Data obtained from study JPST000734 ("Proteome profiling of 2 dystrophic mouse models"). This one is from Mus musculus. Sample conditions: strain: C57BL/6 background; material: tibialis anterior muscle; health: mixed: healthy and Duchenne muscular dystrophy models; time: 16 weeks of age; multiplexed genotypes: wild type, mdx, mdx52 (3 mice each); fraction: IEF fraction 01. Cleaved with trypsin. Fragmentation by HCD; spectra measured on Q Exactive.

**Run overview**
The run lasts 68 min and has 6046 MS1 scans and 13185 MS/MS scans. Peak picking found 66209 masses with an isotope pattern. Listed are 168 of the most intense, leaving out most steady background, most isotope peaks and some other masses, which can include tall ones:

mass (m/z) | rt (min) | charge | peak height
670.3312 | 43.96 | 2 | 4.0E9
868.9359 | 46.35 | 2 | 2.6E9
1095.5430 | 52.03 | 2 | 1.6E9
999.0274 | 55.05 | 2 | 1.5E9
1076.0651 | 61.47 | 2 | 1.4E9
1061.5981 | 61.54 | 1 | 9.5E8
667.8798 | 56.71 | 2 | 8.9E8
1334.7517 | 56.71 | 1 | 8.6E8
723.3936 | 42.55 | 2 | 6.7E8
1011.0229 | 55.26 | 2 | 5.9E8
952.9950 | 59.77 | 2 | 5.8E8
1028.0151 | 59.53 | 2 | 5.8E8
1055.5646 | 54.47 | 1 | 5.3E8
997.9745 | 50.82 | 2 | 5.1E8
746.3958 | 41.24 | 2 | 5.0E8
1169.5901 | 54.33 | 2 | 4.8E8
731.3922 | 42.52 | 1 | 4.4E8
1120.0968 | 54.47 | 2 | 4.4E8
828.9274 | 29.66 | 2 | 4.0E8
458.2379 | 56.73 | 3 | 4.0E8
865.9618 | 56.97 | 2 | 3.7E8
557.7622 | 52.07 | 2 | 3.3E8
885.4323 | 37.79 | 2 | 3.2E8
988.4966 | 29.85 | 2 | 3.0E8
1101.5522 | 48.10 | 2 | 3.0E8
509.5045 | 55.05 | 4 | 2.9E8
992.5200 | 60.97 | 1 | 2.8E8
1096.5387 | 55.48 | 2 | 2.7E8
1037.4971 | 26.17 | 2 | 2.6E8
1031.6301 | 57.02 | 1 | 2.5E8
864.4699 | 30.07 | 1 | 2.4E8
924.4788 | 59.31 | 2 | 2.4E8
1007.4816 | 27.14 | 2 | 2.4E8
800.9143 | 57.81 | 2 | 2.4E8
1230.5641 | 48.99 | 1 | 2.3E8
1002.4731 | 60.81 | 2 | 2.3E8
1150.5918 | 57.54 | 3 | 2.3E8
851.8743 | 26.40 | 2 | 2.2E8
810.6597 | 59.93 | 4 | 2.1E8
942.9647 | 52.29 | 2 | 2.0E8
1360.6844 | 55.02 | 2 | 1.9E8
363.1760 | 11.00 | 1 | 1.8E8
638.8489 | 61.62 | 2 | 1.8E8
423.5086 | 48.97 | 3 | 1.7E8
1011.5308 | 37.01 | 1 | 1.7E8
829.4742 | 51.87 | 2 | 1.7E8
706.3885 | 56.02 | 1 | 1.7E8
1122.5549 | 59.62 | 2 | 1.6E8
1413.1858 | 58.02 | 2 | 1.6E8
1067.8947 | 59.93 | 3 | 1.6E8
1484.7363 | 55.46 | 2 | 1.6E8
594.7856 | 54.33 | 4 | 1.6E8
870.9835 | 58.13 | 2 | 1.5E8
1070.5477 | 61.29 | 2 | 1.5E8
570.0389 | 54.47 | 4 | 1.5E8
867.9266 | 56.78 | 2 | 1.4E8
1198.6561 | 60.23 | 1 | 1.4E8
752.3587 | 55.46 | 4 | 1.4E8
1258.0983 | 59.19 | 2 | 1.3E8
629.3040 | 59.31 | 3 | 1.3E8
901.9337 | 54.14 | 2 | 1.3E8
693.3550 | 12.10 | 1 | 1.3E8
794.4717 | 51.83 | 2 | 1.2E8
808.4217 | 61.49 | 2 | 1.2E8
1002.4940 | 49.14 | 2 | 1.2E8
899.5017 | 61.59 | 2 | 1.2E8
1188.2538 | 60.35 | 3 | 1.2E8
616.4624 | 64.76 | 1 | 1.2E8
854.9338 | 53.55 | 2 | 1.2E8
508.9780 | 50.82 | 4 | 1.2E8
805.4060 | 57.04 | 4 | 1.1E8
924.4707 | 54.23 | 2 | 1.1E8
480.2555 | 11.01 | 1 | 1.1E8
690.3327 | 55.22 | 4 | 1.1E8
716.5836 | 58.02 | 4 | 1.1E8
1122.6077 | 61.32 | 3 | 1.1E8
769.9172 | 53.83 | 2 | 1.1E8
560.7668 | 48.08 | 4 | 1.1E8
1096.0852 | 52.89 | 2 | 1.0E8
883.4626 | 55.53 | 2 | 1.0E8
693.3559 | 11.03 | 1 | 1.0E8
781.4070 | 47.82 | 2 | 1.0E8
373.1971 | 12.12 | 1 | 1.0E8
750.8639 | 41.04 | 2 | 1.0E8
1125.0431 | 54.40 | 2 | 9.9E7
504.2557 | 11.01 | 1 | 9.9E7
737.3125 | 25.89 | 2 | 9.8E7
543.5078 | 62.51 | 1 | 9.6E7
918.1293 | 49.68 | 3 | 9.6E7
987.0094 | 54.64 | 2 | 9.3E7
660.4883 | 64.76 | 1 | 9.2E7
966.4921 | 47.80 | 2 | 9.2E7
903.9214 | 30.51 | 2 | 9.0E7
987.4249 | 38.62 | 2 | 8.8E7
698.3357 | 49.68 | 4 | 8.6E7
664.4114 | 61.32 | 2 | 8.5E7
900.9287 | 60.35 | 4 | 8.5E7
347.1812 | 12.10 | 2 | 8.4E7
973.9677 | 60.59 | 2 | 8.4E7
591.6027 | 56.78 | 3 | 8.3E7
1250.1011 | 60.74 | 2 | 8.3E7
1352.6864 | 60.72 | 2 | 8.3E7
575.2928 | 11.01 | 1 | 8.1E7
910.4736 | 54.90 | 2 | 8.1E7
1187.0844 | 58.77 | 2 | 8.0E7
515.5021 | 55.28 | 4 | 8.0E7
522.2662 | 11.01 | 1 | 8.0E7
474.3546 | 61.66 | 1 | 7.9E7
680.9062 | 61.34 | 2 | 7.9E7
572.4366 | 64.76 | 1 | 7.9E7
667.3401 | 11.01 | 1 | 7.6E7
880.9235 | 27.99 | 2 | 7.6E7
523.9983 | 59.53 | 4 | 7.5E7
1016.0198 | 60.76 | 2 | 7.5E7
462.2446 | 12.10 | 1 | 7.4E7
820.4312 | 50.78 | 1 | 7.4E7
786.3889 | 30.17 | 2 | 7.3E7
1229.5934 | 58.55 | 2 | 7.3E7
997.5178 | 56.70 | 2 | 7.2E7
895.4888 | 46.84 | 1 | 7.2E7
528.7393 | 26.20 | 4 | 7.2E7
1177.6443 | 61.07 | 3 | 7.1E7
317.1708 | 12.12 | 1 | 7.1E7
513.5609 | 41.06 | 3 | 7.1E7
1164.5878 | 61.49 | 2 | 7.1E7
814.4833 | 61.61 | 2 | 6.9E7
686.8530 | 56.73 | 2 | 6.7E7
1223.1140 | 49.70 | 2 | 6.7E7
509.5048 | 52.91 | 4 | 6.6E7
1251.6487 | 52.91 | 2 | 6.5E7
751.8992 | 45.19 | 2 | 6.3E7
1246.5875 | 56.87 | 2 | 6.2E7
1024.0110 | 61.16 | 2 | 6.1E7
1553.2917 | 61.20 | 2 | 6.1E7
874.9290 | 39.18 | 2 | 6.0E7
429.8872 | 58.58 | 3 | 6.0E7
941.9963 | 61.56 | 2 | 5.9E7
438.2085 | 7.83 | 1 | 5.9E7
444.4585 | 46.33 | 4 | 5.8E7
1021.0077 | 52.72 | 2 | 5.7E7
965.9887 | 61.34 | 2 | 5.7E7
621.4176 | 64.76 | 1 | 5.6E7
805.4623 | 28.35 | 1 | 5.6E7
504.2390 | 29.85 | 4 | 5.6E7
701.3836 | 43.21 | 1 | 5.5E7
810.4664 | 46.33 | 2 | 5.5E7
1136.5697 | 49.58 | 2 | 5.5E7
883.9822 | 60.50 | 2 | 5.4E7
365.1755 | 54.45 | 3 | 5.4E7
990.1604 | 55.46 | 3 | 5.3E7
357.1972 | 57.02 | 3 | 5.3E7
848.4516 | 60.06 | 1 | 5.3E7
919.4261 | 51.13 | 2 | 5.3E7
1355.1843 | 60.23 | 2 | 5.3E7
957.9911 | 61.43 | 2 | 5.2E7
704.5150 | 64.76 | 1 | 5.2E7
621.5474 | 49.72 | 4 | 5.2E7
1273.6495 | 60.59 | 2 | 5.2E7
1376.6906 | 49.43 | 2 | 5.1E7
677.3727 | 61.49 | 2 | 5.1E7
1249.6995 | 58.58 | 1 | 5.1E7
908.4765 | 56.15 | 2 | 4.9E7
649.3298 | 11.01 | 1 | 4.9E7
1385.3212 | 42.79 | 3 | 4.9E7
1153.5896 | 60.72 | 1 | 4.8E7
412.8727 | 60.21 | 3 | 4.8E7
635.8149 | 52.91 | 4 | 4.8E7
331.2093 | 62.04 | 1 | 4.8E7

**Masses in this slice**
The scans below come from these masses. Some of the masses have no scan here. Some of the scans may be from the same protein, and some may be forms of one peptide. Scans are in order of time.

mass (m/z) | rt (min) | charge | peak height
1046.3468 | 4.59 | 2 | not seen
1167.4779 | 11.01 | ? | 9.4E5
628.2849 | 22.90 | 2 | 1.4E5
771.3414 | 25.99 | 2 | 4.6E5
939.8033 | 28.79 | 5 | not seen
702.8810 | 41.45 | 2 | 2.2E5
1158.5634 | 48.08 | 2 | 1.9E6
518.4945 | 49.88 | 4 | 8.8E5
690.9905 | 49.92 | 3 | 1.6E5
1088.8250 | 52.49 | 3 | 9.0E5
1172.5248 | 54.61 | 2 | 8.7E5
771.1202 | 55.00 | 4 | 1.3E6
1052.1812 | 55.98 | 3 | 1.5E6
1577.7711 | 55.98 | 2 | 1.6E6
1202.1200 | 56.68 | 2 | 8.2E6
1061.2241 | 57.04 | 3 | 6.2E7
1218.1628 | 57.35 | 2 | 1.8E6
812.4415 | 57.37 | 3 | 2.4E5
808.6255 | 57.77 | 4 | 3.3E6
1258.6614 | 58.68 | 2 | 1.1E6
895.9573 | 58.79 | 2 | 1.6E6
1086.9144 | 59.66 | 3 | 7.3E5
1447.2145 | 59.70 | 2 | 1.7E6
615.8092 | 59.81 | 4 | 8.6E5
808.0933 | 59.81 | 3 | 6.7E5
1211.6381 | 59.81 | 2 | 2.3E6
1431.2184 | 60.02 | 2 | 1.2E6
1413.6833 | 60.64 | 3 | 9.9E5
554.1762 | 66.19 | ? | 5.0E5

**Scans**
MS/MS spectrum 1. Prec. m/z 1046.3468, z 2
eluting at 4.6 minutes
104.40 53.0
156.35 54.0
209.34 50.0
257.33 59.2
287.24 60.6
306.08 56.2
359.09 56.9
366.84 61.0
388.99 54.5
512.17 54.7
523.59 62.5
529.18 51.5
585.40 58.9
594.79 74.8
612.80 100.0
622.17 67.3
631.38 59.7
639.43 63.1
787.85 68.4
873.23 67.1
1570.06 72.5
Matched peaks: no ion series assigned
Leading candidate: unidentified

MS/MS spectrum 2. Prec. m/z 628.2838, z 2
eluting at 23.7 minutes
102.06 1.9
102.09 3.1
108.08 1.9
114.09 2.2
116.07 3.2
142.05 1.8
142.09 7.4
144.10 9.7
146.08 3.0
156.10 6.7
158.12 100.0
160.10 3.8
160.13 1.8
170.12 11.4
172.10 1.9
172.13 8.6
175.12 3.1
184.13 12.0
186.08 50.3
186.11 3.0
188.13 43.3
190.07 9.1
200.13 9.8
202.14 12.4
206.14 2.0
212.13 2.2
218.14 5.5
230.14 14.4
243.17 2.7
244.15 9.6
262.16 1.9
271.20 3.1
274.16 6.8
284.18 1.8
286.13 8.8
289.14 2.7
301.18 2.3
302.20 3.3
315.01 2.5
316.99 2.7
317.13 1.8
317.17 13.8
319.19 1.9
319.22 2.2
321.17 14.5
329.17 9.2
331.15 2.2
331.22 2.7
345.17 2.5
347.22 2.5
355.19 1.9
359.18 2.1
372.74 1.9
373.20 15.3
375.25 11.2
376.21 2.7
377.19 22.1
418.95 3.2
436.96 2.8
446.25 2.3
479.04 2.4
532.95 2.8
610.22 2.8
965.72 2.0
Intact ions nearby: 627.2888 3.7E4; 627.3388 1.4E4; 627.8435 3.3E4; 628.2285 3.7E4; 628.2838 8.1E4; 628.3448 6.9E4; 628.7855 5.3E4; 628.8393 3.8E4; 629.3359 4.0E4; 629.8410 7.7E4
Matched peaks: no ion series assigned
Leading candidate: unknown

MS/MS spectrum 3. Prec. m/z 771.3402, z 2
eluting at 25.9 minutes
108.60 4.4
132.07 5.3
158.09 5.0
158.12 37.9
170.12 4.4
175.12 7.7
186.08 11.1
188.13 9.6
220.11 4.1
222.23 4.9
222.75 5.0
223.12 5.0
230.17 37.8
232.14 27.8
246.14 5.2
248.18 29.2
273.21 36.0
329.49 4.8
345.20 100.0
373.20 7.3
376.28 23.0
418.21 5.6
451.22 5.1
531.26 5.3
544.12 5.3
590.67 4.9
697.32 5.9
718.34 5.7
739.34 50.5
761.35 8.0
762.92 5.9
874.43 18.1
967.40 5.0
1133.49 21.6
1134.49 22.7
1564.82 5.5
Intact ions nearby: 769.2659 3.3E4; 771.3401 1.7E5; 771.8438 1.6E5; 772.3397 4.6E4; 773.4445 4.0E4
Matched peaks: 158.09: y1-NH3+; 175.12: y1+; 230.17: whole tag; 232.14: y2+; 345.20: b1+; 531.26: b3+; 739.34: precursor-CH4SO++; 761.35: b5+; 874.43: b6+; 1133.49: y10-CH4SO+; 1134.49: y10-CH4SO+ M+1
Leading candidate: (+229.16)-N(+0.98)GETELC(+57.02)M(+15.99)EGR (99%)
From: Activator of 90 kDa heat shock protein ATPase homolog 1 (Ahsa1, Q8BK64)

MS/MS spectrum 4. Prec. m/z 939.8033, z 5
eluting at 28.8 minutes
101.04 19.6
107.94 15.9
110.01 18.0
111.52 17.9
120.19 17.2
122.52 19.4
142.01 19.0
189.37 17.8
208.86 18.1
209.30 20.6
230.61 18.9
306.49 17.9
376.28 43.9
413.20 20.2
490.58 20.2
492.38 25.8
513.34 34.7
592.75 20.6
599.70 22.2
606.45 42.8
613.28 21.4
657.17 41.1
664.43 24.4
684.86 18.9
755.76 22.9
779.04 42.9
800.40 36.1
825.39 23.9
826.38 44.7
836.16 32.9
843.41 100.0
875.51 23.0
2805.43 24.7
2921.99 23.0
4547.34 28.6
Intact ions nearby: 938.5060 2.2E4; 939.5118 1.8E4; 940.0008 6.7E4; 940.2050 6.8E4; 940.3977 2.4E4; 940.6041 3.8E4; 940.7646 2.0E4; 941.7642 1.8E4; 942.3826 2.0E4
Matched peaks: 376.28: y1+; 413.20: b5++; 513.34: y2+; 592.75: b8++; 825.39: b5+
Leading candidate: (+229.16)-DLHDDDEDEEM(+15.99)AETADGDSM(+15.99)NVEESSQGSTTSDHLQHK(+229.16) (60%)
From: Protein phosphatase inhibitor 2 (Ppp1r2, Q9DCL8), if the peptide is right

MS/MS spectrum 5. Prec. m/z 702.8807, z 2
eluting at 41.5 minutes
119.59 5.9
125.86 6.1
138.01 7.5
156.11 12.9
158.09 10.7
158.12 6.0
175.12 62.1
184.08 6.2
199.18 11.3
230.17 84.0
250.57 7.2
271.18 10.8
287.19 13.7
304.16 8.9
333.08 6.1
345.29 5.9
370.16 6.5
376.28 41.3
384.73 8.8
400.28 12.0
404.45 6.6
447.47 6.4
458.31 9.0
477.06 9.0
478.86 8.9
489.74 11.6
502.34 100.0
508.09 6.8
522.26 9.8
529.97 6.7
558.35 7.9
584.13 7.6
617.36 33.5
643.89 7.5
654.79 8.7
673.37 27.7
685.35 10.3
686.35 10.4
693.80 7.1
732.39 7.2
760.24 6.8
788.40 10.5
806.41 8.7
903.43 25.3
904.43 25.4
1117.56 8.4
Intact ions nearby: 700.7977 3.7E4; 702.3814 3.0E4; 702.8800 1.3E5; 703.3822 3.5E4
Matched peaks: 158.09: y1-NH3+; 175.12: y1+; 230.17: whole tag; 271.18: y2-NH3+; 287.19: b1+; 400.28: b2+; 502.34: y4+; 558.35: b4+; 617.36: y5+; 673.37: b5+; 732.39: y6+; 788.40: b6+; 903.43: b7+; 904.43: b7+ M+1; 1117.56: b9+
Leading candidate: (+229.16)-GLGTDDN(+0.98)TLIR (99%)
From: Annexin A4 (Anxa4, P97429)

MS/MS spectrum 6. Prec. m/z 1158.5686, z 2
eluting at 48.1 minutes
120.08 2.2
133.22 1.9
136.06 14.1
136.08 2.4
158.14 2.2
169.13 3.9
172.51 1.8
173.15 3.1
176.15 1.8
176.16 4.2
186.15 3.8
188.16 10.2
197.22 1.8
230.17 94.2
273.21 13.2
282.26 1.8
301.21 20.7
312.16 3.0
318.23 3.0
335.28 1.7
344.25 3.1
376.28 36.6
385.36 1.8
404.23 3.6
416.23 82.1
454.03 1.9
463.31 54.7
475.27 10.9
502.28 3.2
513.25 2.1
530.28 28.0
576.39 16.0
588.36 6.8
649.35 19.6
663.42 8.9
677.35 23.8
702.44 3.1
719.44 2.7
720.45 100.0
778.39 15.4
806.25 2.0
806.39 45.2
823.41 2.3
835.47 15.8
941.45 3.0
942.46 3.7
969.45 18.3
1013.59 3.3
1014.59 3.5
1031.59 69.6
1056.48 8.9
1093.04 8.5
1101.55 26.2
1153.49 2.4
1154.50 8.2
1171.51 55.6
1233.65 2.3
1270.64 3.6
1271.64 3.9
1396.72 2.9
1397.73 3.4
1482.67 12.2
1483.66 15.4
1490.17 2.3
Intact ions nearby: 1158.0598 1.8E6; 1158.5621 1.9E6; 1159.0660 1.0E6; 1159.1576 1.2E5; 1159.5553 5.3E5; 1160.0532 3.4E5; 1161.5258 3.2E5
Matched peaks: 120.08: imm F; 136.08: imm Y; 230.17: whole tag; 273.21: a1+; 301.21: b1+; 312.16: internal DPV; 416.23: b2+; 502.28: a3+; 513.25: b3-NH3+; 530.28: b3+; 649.35: a4+; 677.35: b4+; 778.39: a5+; 806.39: b5+; 941.45: a6+; 942.46: y15-NH3++; 969.45: b6+; 1056.48: b7+; 1153.49: b8-H2O+; 1171.51: b8+; 1482.67: b11+
Leading candidate: (+229.16)-ADNFEYSDPVDGSISK(+229.16)N (99%)
From: Phosphoglucomutase-1 (Pgm1, Q9D0F9)

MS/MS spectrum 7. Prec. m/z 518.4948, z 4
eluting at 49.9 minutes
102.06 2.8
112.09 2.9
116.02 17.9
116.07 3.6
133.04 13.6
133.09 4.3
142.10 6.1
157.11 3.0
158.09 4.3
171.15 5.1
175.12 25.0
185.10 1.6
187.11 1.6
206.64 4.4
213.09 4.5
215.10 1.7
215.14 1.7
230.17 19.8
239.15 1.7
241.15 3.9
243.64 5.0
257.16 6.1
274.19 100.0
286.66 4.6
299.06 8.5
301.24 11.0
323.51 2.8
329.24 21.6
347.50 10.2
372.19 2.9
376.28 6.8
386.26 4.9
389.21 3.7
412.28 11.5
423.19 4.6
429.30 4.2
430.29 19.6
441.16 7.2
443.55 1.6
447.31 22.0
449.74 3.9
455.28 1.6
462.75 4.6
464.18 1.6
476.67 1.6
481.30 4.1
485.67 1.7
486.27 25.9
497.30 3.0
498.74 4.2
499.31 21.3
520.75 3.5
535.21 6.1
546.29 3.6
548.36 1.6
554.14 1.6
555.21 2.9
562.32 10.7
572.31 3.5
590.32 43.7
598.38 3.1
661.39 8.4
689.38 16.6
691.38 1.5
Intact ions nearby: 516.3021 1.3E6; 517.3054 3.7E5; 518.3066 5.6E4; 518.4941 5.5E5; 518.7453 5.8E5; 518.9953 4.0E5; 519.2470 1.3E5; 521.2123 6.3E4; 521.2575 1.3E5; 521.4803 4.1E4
Matched peaks: 112.09: imm R-NH3; 133.04: imm C(cam); 157.11: y1-H2O+; 158.09: y1-NH3+; 175.12: y1+; 187.11: internal VS; 213.09: internal DP; 215.10: internal VD; 230.17: whole tag; 243.64: y4++; 257.16: y2-NH3+; 274.19: y2+; 301.24: a1+; 329.24: b1+; 372.19: y3-NH3+; 389.21: y3+; 412.28: b2-H2O+; 430.29: b2+; 476.67: y8-H2O++; 485.67: y8++; 486.27: y4+; 535.21: y9++; 562.32: a3+; 572.31: b3-H2O+; 590.32: b3+; 661.39: a4+; 689.38: b4+
Leading candidate: (+229.16)-VTC(+57.02)VVVDVSEDDPDVR with a calcium ion in place of two protons (+37.947 Da) (unlocalised) (90%)
From: MAb 110 heavy chain (HC, A0A0F7QZE4)

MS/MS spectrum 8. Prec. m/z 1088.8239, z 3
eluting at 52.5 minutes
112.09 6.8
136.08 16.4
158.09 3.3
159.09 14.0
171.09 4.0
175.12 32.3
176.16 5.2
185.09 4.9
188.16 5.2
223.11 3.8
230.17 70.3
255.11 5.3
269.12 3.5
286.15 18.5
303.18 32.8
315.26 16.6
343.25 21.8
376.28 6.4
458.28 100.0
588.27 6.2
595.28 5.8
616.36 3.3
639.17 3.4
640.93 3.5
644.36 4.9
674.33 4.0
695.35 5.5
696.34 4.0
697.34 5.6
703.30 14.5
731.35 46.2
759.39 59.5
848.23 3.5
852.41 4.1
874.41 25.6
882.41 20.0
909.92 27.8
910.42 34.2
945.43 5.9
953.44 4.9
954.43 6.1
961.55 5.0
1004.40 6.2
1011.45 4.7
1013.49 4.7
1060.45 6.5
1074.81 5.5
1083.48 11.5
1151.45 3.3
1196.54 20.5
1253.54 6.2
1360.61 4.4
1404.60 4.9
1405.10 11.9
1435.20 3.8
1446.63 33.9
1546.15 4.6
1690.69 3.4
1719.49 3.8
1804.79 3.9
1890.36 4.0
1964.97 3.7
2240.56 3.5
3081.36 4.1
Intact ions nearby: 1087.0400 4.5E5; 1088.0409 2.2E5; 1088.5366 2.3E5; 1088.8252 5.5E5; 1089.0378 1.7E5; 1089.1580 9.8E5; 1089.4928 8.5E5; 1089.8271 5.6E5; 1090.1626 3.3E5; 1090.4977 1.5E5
Matched peaks: 112.09: imm R-NH3; 136.08: imm Y; 158.09: y1-NH3+; 159.09: imm W; 175.12: y1+; 230.17: whole tag; 286.15: y2-NH3+; 303.18: y2+; 315.26: a1+; 343.25: b1+; 458.28: b2+; 595.28: y4+; 616.36: a3+; 644.36: b3+; 696.34: y5+; 731.35: b10++; 759.39: b4+; 852.41: b12++; 874.41: b5+; 882.41: y6+; 909.92: b13++; 910.42: b13++ M+1; 953.44: b14++; 1011.45: y7+; 1013.49: b6-NH3+; 1196.54: y9+; 1253.54: y20++; 1446.63: y11+; 1690.69: y13+
Leading candidate: (+229.16)-LDWDDRTTNDLEDSYGQEWTYEQR (99%)
From: Sodium/potassium-transporting ATPase subunit alpha-2 (Atp1a2, Q6PIE5)

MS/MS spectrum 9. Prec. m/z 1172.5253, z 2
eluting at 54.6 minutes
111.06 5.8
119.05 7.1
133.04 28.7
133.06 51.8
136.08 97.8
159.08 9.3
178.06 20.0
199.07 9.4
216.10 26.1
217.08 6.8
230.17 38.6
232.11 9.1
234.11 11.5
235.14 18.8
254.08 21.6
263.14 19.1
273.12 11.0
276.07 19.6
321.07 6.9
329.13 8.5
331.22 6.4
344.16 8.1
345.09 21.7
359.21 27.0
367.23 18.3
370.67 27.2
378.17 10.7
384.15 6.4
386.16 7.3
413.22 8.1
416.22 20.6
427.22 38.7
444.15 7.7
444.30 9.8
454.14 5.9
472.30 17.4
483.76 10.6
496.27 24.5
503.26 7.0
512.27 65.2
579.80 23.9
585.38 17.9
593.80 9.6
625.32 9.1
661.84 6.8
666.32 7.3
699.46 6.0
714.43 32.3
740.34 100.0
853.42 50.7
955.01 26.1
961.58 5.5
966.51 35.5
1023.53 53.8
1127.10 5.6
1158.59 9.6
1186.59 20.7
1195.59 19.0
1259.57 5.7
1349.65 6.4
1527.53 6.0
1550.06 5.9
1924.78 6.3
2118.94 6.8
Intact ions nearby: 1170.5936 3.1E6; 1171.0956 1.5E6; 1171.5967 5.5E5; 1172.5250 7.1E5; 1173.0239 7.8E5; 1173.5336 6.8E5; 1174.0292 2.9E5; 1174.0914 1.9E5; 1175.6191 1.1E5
Matched peaks: 133.04: imm C(cam); 133.06: y1+; 136.08: imm Y; 159.08: internal GT; 216.10: y2-H2O+; 217.08: y2-NH3+; 230.17: whole tag; 234.11: y2+; 235.14: internal YV-CO; 263.14: internal YV; 273.12: y3-H2O+; 276.07: internal DC(+57.02); 321.07: internal C(+57.02)C(+57.02); 344.16: y4-H2O+; 367.23: b1+; 378.17: internal YVD; 384.15: internal GYY; 496.27: b2+; 625.32: b3+; 666.32: b9-H2O++; 740.34: b4+; 853.42: b5+; 966.51: b6+; 1023.53: b7+; 1158.59: a8+; 1186.59: b8+; 1349.65: b9+
Leading candidate: (+229.16)-HEEDLLGYYVDC(+57.02)C(+57.02)VAGTN (99%)
From: Myomesin 2 (Myom2, Q14BI5)

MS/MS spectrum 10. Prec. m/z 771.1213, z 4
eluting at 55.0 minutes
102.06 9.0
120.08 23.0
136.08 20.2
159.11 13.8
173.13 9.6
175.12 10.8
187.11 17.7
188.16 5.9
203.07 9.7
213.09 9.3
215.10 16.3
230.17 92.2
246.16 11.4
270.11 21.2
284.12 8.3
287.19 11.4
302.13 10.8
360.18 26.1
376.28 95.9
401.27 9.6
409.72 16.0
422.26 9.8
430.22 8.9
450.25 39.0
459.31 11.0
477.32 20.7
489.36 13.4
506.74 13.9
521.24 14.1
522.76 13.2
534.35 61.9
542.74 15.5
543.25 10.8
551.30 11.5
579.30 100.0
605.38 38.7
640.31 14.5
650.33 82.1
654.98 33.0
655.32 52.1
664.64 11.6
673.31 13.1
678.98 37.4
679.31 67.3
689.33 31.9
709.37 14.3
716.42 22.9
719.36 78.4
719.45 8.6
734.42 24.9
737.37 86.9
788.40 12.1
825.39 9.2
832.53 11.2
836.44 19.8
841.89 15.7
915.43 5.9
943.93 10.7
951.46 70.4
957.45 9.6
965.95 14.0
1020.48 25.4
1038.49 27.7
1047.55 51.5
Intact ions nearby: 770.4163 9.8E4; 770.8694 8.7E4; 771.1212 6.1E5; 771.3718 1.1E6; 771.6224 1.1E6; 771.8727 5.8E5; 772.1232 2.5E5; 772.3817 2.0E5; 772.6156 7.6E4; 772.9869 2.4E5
Matched peaks: 102.06: imm E; 120.08: imm F; 136.08: imm Y; 159.11: internal SV-CO; 187.11: internal SV; 203.07: internal DS; 213.09: internal PD; 215.10: internal VD; 230.17: whole tag; 270.11: internal GPD; 284.12: internal SVD-H2O; 287.19: b1+; 302.13: internal SVD; 376.28: y1+; 422.26: a2+; 450.25: b2+; 459.31: y2-H2O+; 477.32: y2+; 534.35: y3+; 543.25: y8++; 551.30: a3+; 579.30: b3+; 605.38: y4+; 650.33: b4+; 709.37: a5+; 716.42: y5-H2O+; 719.36: b5-H2O+; 734.42: y5+; 737.37: b5+; 836.44: b6+; 841.89: y15++; 915.43: y16++; 951.46: b7+; 965.95: y17++; 1020.48: b8-H2O+; 1038.49: b8+
Leading candidate: (+229.16)-GYEASVDSLTFGAVTGPDPSEEAGTK(+229.16) and a calcium ion in place of two protons (+37.947 Da), position not fixed by the fragments (90%)
From: Protein-glutamine gamma-glutamyltransferase 2 (Tgm2, P21981)

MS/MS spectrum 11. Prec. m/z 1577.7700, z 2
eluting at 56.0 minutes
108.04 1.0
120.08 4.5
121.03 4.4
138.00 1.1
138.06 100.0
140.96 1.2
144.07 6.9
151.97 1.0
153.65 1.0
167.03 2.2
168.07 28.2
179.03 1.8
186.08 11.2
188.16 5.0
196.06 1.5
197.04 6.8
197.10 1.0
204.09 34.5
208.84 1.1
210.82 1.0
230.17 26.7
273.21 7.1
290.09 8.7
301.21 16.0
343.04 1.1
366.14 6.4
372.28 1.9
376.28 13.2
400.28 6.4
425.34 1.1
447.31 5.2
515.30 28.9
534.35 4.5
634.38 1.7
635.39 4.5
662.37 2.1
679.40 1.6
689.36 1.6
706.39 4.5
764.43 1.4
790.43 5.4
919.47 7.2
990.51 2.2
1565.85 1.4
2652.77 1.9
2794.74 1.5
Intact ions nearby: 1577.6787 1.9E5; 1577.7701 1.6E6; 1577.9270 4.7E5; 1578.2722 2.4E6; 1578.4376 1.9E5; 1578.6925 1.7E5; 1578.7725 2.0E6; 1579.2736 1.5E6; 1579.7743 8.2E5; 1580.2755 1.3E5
Matched peaks: 120.08: imm F; 230.17: whole tag; 273.21: a1+; 301.21: b1+; 372.28: a2+; 376.28: y1+; 400.28: b2+; 447.31: y2+; 515.30: b3+; 534.35: y3+; 634.38: a4+; 635.39: y4+; 662.37: b4+; 764.43: y5+; 790.43: b5+; 919.47: b6+; 990.51: b7+
Leading candidate: (+229.16)-AVDFQEAQSYADDNSLLFM(+15.99)ETSAK(+229.16) (99%)
From: Ras-related protein Rab-5A (Rab5a, Q9CQD1)

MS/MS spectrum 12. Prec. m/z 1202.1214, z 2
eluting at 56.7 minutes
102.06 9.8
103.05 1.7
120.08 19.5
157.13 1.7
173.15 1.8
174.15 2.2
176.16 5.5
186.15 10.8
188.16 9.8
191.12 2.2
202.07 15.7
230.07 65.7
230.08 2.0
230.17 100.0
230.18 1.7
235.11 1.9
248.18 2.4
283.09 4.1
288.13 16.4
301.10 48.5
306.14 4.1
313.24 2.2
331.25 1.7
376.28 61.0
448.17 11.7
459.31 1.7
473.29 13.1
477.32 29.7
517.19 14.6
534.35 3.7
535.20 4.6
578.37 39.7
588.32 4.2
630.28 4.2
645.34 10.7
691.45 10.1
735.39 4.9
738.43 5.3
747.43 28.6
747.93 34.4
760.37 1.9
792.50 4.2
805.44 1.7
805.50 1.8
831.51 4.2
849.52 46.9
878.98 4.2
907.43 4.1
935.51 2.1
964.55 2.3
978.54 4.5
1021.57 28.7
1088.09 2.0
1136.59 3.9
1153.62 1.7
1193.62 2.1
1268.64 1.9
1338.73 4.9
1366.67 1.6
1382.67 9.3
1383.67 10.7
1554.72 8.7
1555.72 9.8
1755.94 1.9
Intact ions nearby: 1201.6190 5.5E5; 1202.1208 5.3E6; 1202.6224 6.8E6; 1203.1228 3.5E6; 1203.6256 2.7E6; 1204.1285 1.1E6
Matched peaks: 102.06: imm E; 120.08: imm F; 230.08: internal GDG; 230.17: whole tag; 288.13: internal AFS-H2O; 306.14: internal AFS; 376.28: y1+; 459.31: y2-H2O+; 477.32: y2+; 578.37: y3+; 691.45: y4+; 792.50: y5+; 831.51: y6-H2O+; 849.52: y6+; 964.55: y7+; 1021.57: y8+; 1136.59: y9+; 1382.67: b9+; 1383.67: b9+ M+1; 1554.72: b11+; 1555.72: b11+ M+1
Leading candidate: (+229.16)-EAFSLFDK(+100.02)DGDGTITTK(+229.16) (70%)
From: Calmodulin-1 (Calm1, P0DP26), if the peptide is right

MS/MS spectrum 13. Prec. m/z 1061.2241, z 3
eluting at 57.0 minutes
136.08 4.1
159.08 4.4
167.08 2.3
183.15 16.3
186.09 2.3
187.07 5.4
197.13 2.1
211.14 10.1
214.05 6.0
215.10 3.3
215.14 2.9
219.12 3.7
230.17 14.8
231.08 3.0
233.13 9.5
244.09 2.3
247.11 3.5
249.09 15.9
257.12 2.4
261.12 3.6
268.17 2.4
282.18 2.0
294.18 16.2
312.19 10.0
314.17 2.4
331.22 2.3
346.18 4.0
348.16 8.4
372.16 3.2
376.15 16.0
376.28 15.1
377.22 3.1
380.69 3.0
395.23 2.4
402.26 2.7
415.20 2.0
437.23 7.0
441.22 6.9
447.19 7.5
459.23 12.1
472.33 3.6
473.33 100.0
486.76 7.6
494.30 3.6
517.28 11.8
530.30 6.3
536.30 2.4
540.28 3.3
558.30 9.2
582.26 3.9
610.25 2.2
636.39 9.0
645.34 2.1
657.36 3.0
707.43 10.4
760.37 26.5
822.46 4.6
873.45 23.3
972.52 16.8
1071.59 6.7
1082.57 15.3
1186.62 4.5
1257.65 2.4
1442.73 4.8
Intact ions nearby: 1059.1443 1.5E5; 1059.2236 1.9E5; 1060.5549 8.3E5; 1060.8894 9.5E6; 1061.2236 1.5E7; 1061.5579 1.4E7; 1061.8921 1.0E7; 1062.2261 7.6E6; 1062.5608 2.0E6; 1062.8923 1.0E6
Matched peaks: 136.08: imm Y; 159.08: internal AD-CO; 183.15: internal PL-CO; 186.09: internal GQ; 187.07: internal AD; 197.13: internal VP; 211.14: internal PL; 215.10: internal VD; 215.14: internal LT; 219.12: internal M(+15.99)V-CO; 230.17: whole tag; 231.08: internal TM(+15.99)-H2O; 233.13: internal PY-CO; 244.09: internal DQ; 247.11: internal M(+15.99)V; 249.09: internal TM(+15.99); 257.12: internal AGQ; 261.12: internal PY; 294.18: internal PLT-H2O; 312.19: internal PLT; 314.17: internal VVD; 331.22: b1+; 346.18: internal M(+15.99)VV; 348.16: internal TM(+15.99)V; 376.15: internal PYD; 376.28: y1+; 402.26: b2+; 447.19: internal PYDA; 459.23: internal PLTM(+15.99); 473.33: y2+; 517.28: b3+; 558.30: internal PLTM(+15.99)V; 610.25: internal PYDAY; 636.39: y3+; 645.34: b4+; 657.36: internal PLTM(+15.99)VV; 707.43: y4+; 760.37: b5+; 822.46: y5+; 873.45: b6+; 972.52: b7+; 1071.59: b8+; 1082.57: y7+; 1186.62: b9+; 1257.65: b10+; 1442.73: b12+
Leading candidate: (+229.16)-TADQDLVVDAGQPLTM(+15.99)VVPYDAYPK(+229.16) at M+1 (90%)
From: Titin (Ttn, A2ASS6)

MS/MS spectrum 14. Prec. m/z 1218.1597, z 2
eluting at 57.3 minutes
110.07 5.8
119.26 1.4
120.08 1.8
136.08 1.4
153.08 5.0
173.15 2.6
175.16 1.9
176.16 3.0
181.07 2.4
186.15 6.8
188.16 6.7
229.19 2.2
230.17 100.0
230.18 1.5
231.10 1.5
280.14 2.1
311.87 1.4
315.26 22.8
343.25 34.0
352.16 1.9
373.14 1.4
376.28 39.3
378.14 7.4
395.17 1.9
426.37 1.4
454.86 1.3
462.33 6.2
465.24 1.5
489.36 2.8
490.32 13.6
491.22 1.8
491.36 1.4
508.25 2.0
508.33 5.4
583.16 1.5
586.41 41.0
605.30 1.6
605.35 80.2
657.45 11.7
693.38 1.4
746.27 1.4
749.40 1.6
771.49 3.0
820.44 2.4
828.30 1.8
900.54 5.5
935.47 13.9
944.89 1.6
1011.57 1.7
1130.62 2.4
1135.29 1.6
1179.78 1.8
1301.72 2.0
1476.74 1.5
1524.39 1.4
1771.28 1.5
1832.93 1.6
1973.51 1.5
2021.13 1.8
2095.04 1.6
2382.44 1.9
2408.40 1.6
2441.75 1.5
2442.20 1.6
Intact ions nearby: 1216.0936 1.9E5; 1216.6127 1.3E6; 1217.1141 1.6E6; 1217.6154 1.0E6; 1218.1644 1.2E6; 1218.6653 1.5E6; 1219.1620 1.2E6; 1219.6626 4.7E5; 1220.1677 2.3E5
Matched peaks: 120.08: imm F; 230.17: whole tag; 231.10: internal TE; 315.26: a1+; 343.25: b1+; 373.14: internal EEN; 376.28: y1+; 462.33: a2+; 489.36: y2+; 490.32: b2+; 586.41: y3+; 605.35: b3+; 657.45: y4+; 749.40: b5+; 771.49: y5+; 820.44: b6+; 900.54: y6+; 935.47: b7+; 1011.57: y7-H2O+; 1130.62: y8+
Leading candidate: (+229.16)-IFN(+0.98)SGADLSGITEENAPLK(+229.16) (99%)
From: Alpha-1-antitrypsin 1-5 (Serpina1e, Q00898)

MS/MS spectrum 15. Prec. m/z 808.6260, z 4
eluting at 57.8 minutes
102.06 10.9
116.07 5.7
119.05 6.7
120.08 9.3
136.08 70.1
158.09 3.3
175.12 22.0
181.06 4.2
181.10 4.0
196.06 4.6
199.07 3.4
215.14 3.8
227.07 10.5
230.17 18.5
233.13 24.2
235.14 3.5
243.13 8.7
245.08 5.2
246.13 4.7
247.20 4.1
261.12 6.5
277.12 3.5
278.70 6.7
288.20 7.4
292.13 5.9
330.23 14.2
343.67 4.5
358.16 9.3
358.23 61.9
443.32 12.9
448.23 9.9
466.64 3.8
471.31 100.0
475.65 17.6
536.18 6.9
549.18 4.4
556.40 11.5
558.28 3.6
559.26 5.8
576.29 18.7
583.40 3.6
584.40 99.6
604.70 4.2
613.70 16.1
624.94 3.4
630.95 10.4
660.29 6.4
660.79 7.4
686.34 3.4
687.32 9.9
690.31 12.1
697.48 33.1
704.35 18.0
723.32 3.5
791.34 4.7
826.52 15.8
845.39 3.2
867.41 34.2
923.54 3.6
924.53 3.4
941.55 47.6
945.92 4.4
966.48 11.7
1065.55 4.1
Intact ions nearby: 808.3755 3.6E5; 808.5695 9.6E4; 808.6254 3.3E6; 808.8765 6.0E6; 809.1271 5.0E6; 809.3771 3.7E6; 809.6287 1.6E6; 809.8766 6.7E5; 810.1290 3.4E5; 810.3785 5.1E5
Matched peaks: 102.06: imm E; 120.08: imm F; 136.08: imm Y; 158.09: y1-NH3+; 175.12: y1+; 215.14: internal IE-CO; 227.07: internal ED-H2O; 230.17: whole tag; 233.13: internal PY-CO; 243.13: internal IE; 245.08: internal ED; 261.12: internal PY; 288.20: y2+; 292.13: internal YQ; 330.23: a1+; 358.16: internal IED; 358.23: b1+; 443.32: a2+; 448.23: y3+; 471.31: b2+; 556.40: a3+; 558.28: y4-H2O+; 559.26: y4-NH3+; 576.29: y4+; 584.40: b3+; 687.32: y5-NH3+; 690.31: y10++; 697.48: b4+; 704.35: y5+; 791.34: y12++; 826.52: b5+; 867.41: y6+; 923.54: b6-H2O+; 924.53: b6-NH3+; 941.55: b6+; 966.48: y7+; 1065.55: y8+
Leading candidate: (+229.16)-QLIIEDPYYGNDSDFEVVYQQC(+57.02)LR with a calcium ion in place of two protons (+37.947 Da); the site is not settled (90%)
From: Low molecular weight phosphotyrosine protein phosphatase (Acp1, Q9D358)

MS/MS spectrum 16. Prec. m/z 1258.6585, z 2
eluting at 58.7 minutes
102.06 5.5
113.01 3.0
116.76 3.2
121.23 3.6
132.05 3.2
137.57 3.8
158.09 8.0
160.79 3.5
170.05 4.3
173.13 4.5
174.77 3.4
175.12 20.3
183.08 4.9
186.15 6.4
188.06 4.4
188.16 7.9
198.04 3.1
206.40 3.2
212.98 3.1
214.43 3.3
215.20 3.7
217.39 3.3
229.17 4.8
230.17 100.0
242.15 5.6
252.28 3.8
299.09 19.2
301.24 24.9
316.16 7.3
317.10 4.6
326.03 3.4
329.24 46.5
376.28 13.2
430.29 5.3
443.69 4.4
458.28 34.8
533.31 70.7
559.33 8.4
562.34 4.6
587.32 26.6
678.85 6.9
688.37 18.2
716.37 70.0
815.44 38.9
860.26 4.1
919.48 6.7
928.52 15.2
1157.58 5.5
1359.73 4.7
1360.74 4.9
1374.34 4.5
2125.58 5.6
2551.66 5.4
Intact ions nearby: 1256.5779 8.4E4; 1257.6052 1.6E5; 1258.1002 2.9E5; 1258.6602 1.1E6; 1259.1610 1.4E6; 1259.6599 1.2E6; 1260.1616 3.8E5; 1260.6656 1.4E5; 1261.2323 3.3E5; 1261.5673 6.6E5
Matched peaks: 102.06: imm E; 158.09: y1-NH3+; 175.12: y1+; 230.17: whole tag; 242.15: internal LQ; 301.24: a1+; 316.16: y3-NH3+; 329.24: b1+; 430.29: a2+; 458.28: b2+; 533.31: y5+; 559.33: a3+; 587.32: b3+; 688.37: a4+; 716.37: b4+; 815.44: b5+; 919.48: y9+; 928.52: b6+; 1157.58: b8+; 1359.73: y13+; 1360.74: y13+ M+1
Leading candidate: (+229.16)-VEEEVINDQALQALSDSLGTR (99%)
From: Calpastatin (Cast, P51125)

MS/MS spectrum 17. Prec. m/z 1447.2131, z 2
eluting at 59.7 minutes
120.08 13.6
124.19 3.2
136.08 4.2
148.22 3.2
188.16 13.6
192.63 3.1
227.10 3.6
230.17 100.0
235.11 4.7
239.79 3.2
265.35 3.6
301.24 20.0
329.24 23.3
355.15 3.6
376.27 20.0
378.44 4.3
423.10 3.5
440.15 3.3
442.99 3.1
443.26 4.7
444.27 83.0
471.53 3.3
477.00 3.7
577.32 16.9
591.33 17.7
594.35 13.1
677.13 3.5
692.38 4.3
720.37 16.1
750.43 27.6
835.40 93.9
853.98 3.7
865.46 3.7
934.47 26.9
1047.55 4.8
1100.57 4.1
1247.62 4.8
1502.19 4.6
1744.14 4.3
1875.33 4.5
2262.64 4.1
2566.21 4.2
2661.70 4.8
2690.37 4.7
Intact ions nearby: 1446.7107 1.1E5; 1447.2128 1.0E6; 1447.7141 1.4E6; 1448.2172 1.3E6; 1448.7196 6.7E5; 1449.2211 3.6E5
Matched peaks: 120.08: imm F; 136.08: imm Y; 227.10: internal EP; 230.17: whole tag; 235.11: internal SF; 301.24: a1+; 329.24: b1+; 376.27: y1+; 444.27: b2+; 577.32: y2-NH3+; 591.33: b3+; 594.35: y2+; 692.38: a4+; 720.37: b4+; 750.43: y4+; 835.40: b5+; 865.46: y5+; 934.47: b6+; 1047.55: b7+; 1247.62: b9+
Leading candidate: (+229.16)-VDFEDVIAEPEGTYSFDGVW(+31.99)K(+229.16) (90%)
From: Caveolin-3 (Cav3, P51637)

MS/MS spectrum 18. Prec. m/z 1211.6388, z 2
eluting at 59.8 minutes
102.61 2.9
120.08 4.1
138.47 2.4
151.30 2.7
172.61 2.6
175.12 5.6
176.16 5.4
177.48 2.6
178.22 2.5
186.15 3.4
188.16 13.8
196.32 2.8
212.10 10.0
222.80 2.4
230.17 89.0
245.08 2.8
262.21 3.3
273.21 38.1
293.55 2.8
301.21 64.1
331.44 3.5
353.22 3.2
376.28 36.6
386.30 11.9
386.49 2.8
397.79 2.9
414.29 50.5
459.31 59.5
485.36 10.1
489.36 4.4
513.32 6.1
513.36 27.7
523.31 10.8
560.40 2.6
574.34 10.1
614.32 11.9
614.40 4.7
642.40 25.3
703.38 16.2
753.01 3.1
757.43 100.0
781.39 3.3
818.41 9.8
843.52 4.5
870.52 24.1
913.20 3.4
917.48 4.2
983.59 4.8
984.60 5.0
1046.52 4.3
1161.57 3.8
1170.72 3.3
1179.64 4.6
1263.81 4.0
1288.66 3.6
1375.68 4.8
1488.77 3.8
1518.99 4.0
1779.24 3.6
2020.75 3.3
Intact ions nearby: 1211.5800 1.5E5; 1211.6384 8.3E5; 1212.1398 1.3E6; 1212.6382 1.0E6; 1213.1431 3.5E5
Matched peaks: 230.17: whole tag; 245.08: internal ED; 273.21: a1+; 301.21: b1+; 376.28: y1+; 386.30: a2+; 414.29: b2+; 459.31: y2-CH4SO+; 485.36: a3+; 513.36: b3+; 523.31: y2+; 574.34: y3-CH4SO+; 614.40: a4+; 642.40: b4+; 703.38: y4-CH4SO+; 757.43: b5+; 818.41: y5-CH4SO+; 870.52: b6+; 917.48: y6-CH4SO+; 983.59: b7+; 984.60: b7+ M+1; 1046.52: y7-CH4SO+; 1179.64: precursor-CH4SO++; 1375.68: y10-CH4SO+
Leading candidate: (+229.16)-ALVEDIISLEEVDEDM(+15.99)K(+229.16) (99%)
From: Ribosome-recycling factor, mitochondrial (Mrrf, Q9D6S7)

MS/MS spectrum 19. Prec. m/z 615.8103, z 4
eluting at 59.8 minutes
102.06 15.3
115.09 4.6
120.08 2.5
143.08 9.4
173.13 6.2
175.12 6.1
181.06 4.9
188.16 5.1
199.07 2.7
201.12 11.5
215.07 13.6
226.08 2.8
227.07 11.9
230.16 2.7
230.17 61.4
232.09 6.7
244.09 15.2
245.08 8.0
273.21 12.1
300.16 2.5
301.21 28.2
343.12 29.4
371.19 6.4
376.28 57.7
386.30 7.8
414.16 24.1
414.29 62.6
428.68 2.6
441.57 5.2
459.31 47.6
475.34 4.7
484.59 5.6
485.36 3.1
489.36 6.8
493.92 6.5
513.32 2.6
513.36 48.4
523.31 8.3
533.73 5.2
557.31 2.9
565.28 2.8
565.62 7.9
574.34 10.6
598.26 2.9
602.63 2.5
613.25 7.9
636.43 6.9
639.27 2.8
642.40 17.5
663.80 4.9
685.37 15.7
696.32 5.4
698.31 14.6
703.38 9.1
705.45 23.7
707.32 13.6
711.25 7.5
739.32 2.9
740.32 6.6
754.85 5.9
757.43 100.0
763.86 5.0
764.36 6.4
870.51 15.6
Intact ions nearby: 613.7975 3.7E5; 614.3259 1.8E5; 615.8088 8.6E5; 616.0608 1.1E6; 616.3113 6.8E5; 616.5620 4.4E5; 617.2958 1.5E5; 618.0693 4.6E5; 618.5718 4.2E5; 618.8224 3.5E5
Compared with scan 18, this peptide measures about 37.95 Da heavier. Recurring here: scan 18's b1+, b2+, b3+, b4+, b5+, b6+, y1+ and y2+.
Matched peaks: 102.06: imm E; 173.13: internal IS-CO; 201.12: internal IS; 227.07: internal ED-H2O; 230.17: whole tag; 245.08: internal ED; 273.21: a1+; 301.21: b1+; 376.28: y1+; 386.30: a2+; 414.29: b2+; 459.31: y2-CH4SO+; 485.36: a3+; 513.36: b3+; 523.31: y2+; 574.34: y3-CH4SO+; 642.40: b4+; 703.38: y4-CH4SO+; 707.32: y10-CH4SO++; 739.32: y10++; 757.43: b5+; 870.51: b6+
Leading candidate: (+229.16)-ALVEDIISLEEVDEDM(+15.99)K(+229.16) plus a calcium ion in place of two protons (+37.947 Da), site not determined (90%)
From: Ribosome-recycling factor, mitochondrial (Mrrf, Q9D6S7)

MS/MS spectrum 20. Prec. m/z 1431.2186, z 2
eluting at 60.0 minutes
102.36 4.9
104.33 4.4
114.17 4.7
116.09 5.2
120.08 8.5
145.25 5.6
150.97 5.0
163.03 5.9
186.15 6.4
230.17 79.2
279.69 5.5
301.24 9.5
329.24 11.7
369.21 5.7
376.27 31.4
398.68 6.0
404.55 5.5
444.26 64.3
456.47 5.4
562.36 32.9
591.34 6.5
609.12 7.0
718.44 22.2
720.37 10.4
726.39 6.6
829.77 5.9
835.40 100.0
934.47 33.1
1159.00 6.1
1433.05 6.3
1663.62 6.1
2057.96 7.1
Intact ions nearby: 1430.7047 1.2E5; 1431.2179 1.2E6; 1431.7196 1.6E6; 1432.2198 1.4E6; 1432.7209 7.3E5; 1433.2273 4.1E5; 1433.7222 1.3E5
Against scan 17, the neutral mass is about 31.99 Da lighter. The peaks in common include that scan's b1+, b2+, b4+, b5+, b6+ and y1+. Moved by the same mass: that scan's y2+ to 562.36, y4+ to 718.44.
Matched peaks: 120.08: imm F; 230.17: whole tag; 301.24: a1+; 329.24: b1+; 376.27: y1+; 444.26: b2+; 562.36: y2+; 718.44: y4+; 720.37: b4+; 835.40: b5+; 934.47: b6+
Leading candidate: (+229.16)-VDFEDVIAEPEGTYSFDGVWK(+229.16) (90%)
From: Caveolin-3 (Cav3, P51637)

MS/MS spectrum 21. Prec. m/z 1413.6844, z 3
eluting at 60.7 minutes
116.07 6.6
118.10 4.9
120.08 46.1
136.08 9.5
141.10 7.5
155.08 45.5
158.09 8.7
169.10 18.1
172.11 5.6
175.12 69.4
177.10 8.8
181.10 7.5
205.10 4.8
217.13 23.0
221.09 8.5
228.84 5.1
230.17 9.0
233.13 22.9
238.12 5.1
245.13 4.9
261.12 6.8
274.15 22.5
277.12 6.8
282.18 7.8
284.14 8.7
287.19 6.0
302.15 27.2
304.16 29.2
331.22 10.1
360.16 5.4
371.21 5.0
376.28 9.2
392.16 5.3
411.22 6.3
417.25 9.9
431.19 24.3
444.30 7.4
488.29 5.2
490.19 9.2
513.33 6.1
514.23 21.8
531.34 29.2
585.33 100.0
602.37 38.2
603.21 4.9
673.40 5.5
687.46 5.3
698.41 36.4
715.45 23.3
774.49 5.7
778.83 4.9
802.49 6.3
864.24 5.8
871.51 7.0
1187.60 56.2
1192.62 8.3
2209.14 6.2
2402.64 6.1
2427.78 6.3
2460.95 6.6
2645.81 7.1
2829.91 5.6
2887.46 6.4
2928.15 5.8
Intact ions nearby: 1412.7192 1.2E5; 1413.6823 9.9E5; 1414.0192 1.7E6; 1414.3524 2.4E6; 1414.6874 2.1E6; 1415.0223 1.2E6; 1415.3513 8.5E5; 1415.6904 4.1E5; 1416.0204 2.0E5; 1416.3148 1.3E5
Matched peaks: 120.08: imm F; 136.08: imm Y; 141.10: internal PA-CO; 155.08: internal GP; 158.09: y1-NH3+; 169.10: internal PA; 175.12: y1+; 177.10: internal GF-CO; 205.10: internal GF; 217.13: internal PF-CO; 230.17: whole tag; 233.13: internal PY-CO; 245.13: internal PF; 261.12: internal PY; 277.12: internal FE; 282.18: internal LPA; 302.15: internal FGP; 304.16: y2+; 331.22: b1+; 392.16: internal PFM(+15.99); 411.22: internal PALE; 417.25: y3+; 431.19: internal PGFE; 444.30: b2+; 488.29: y4+; 490.19: internal PYND; 513.33: b3-H2O+; 531.34: b3+; 585.33: y5+; 602.37: b4+; 687.46: a5+; 698.41: y6+; 715.45: b5+; 774.49: a6+; 802.49: b6+; 871.51: b7-H2O+; 1187.60: y10+; 1192.62: b10+
Leading candidate: (+229.16)-TLSAISSSTDPTSYDGFGPFM(+15.99)PGFETIPYNDLPALER (90%)
From: Ornithine aminotransferase, mitochondrial (Oat, P29758)

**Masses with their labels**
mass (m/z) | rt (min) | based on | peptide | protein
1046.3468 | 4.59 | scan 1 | no label | -
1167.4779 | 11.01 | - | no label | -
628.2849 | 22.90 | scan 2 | no label | -
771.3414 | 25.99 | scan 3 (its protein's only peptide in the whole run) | (+229.16)-N(+0.98)GETELC(+57.02)M(+15.99)EGR | Ahsa1 (rests on one peptide)
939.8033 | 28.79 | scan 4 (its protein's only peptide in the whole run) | (+229.16)-DLHDDDEDEEM(+15.99)AETADGDSM(+15.99)NVEESSQGSTTSDHLQHK(+229.16) (uncertain) | Ppp1r2, if the peptide is right (rests on one peptide)
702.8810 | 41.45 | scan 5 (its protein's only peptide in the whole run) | (+229.16)-GLGTDDN(+0.98)TLIR | Anxa4 (rests on one peptide)
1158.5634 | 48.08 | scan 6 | (+229.16)-ADNFEYSDPVDGSISK(+229.16)N | Pgm1
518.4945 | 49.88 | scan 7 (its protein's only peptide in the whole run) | (+229.16)-VTC(+57.02)VVVDVSEDDPDVR with a calcium ion in place of two protons (+37.947 Da) (unlocalised) | MAb 110 heavy chain (A0A0F7QZE4) (rests on one peptide)
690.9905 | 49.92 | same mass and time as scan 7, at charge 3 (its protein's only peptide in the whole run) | (+229.16)-VTC(+57.02)VVVDVSEDDPDVR with a calcium ion in place of two protons (+37.947 Da) (unlocalised) | MAb 110 heavy chain (A0A0F7QZE4) (rests on one peptide)
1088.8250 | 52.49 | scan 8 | (+229.16)-LDWDDRTTNDLEDSYGQEWTYEQR | Atp1a2
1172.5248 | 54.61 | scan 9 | (+229.16)-HEEDLLGYYVDC(+57.02)C(+57.02)VAGTN | Myom2
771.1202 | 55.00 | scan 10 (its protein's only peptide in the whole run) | (+229.16)-GYEASVDSLTFGAVTGPDPSEEAGTK(+229.16) with a calcium ion in place of two protons (+37.947 Da); the site is not settled | Tgm2 (rests on one peptide)
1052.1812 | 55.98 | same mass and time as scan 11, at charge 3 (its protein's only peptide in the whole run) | (+229.16)-AVDFQEAQSYADDNSLLFM(+15.99)ETSAK(+229.16) | Rab5a (rests on one peptide)
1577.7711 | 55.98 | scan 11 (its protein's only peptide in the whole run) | (+229.16)-AVDFQEAQSYADDNSLLFM(+15.99)ETSAK(+229.16) | Rab5a (rests on one peptide)
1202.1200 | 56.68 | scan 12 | (+229.16)-EAFSLFDK(+100.02)DGDGTITTK(+229.16) (uncertain) | Calm1, if the peptide is right
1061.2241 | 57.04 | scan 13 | (+229.16)-TADQDLVVDAGQPLTM(+15.99)VVPYDAYPK(+229.16) at M+1 | Ttn
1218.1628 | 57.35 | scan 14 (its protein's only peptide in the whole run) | (+229.16)-IFN(+0.98)SGADLSGITEENAPLK(+229.16) | Serpina1e (rests on one peptide)
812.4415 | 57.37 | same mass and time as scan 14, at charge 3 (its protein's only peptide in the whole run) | (+229.16)-IFN(+0.98)SGADLSGITEENAPLK(+229.16) | Serpina1e (rests on one peptide)
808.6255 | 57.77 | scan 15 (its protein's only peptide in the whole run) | (+229.16)-QLIIEDPYYGNDSDFEVVYQQC(+57.02)LR with a calcium ion in place of two protons (+37.947 Da); the site is not settled | Acp1 (rests on one peptide)
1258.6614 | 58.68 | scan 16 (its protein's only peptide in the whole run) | (+229.16)-VEEEVINDQALQALSDSLGTR | Cast (rests on one peptide)
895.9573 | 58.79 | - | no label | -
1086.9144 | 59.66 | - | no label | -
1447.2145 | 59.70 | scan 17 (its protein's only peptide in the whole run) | (+229.16)-VDFEDVIAEPEGTYSFDGVW(+31.99)K(+229.16) | Cav3 (rests on one peptide)
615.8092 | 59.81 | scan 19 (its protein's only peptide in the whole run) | (+229.16)-ALVEDIISLEEVDEDM(+15.99)K(+229.16) + a calcium ion in place of two protons (+37.947 Da) (site open) | Mrrf (rests on one peptide)
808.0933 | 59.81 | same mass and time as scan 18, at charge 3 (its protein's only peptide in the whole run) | (+229.16)-ALVEDIISLEEVDEDM(+15.99)K(+229.16) | Mrrf (rests on one peptide)
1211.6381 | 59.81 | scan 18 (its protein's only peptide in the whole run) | (+229.16)-ALVEDIISLEEVDEDM(+15.99)K(+229.16) | Mrrf (rests on one peptide)
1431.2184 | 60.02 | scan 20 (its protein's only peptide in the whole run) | (+229.16)-VDFEDVIAEPEGTYSFDGVWK(+229.16) | Cav3 (rests on one peptide)
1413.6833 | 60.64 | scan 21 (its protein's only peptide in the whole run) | (+229.16)-TLSAISSSTDPTSYDGFGPFM(+15.99)PGFETIPYNDLPALER | Oat (rests on one peptide)
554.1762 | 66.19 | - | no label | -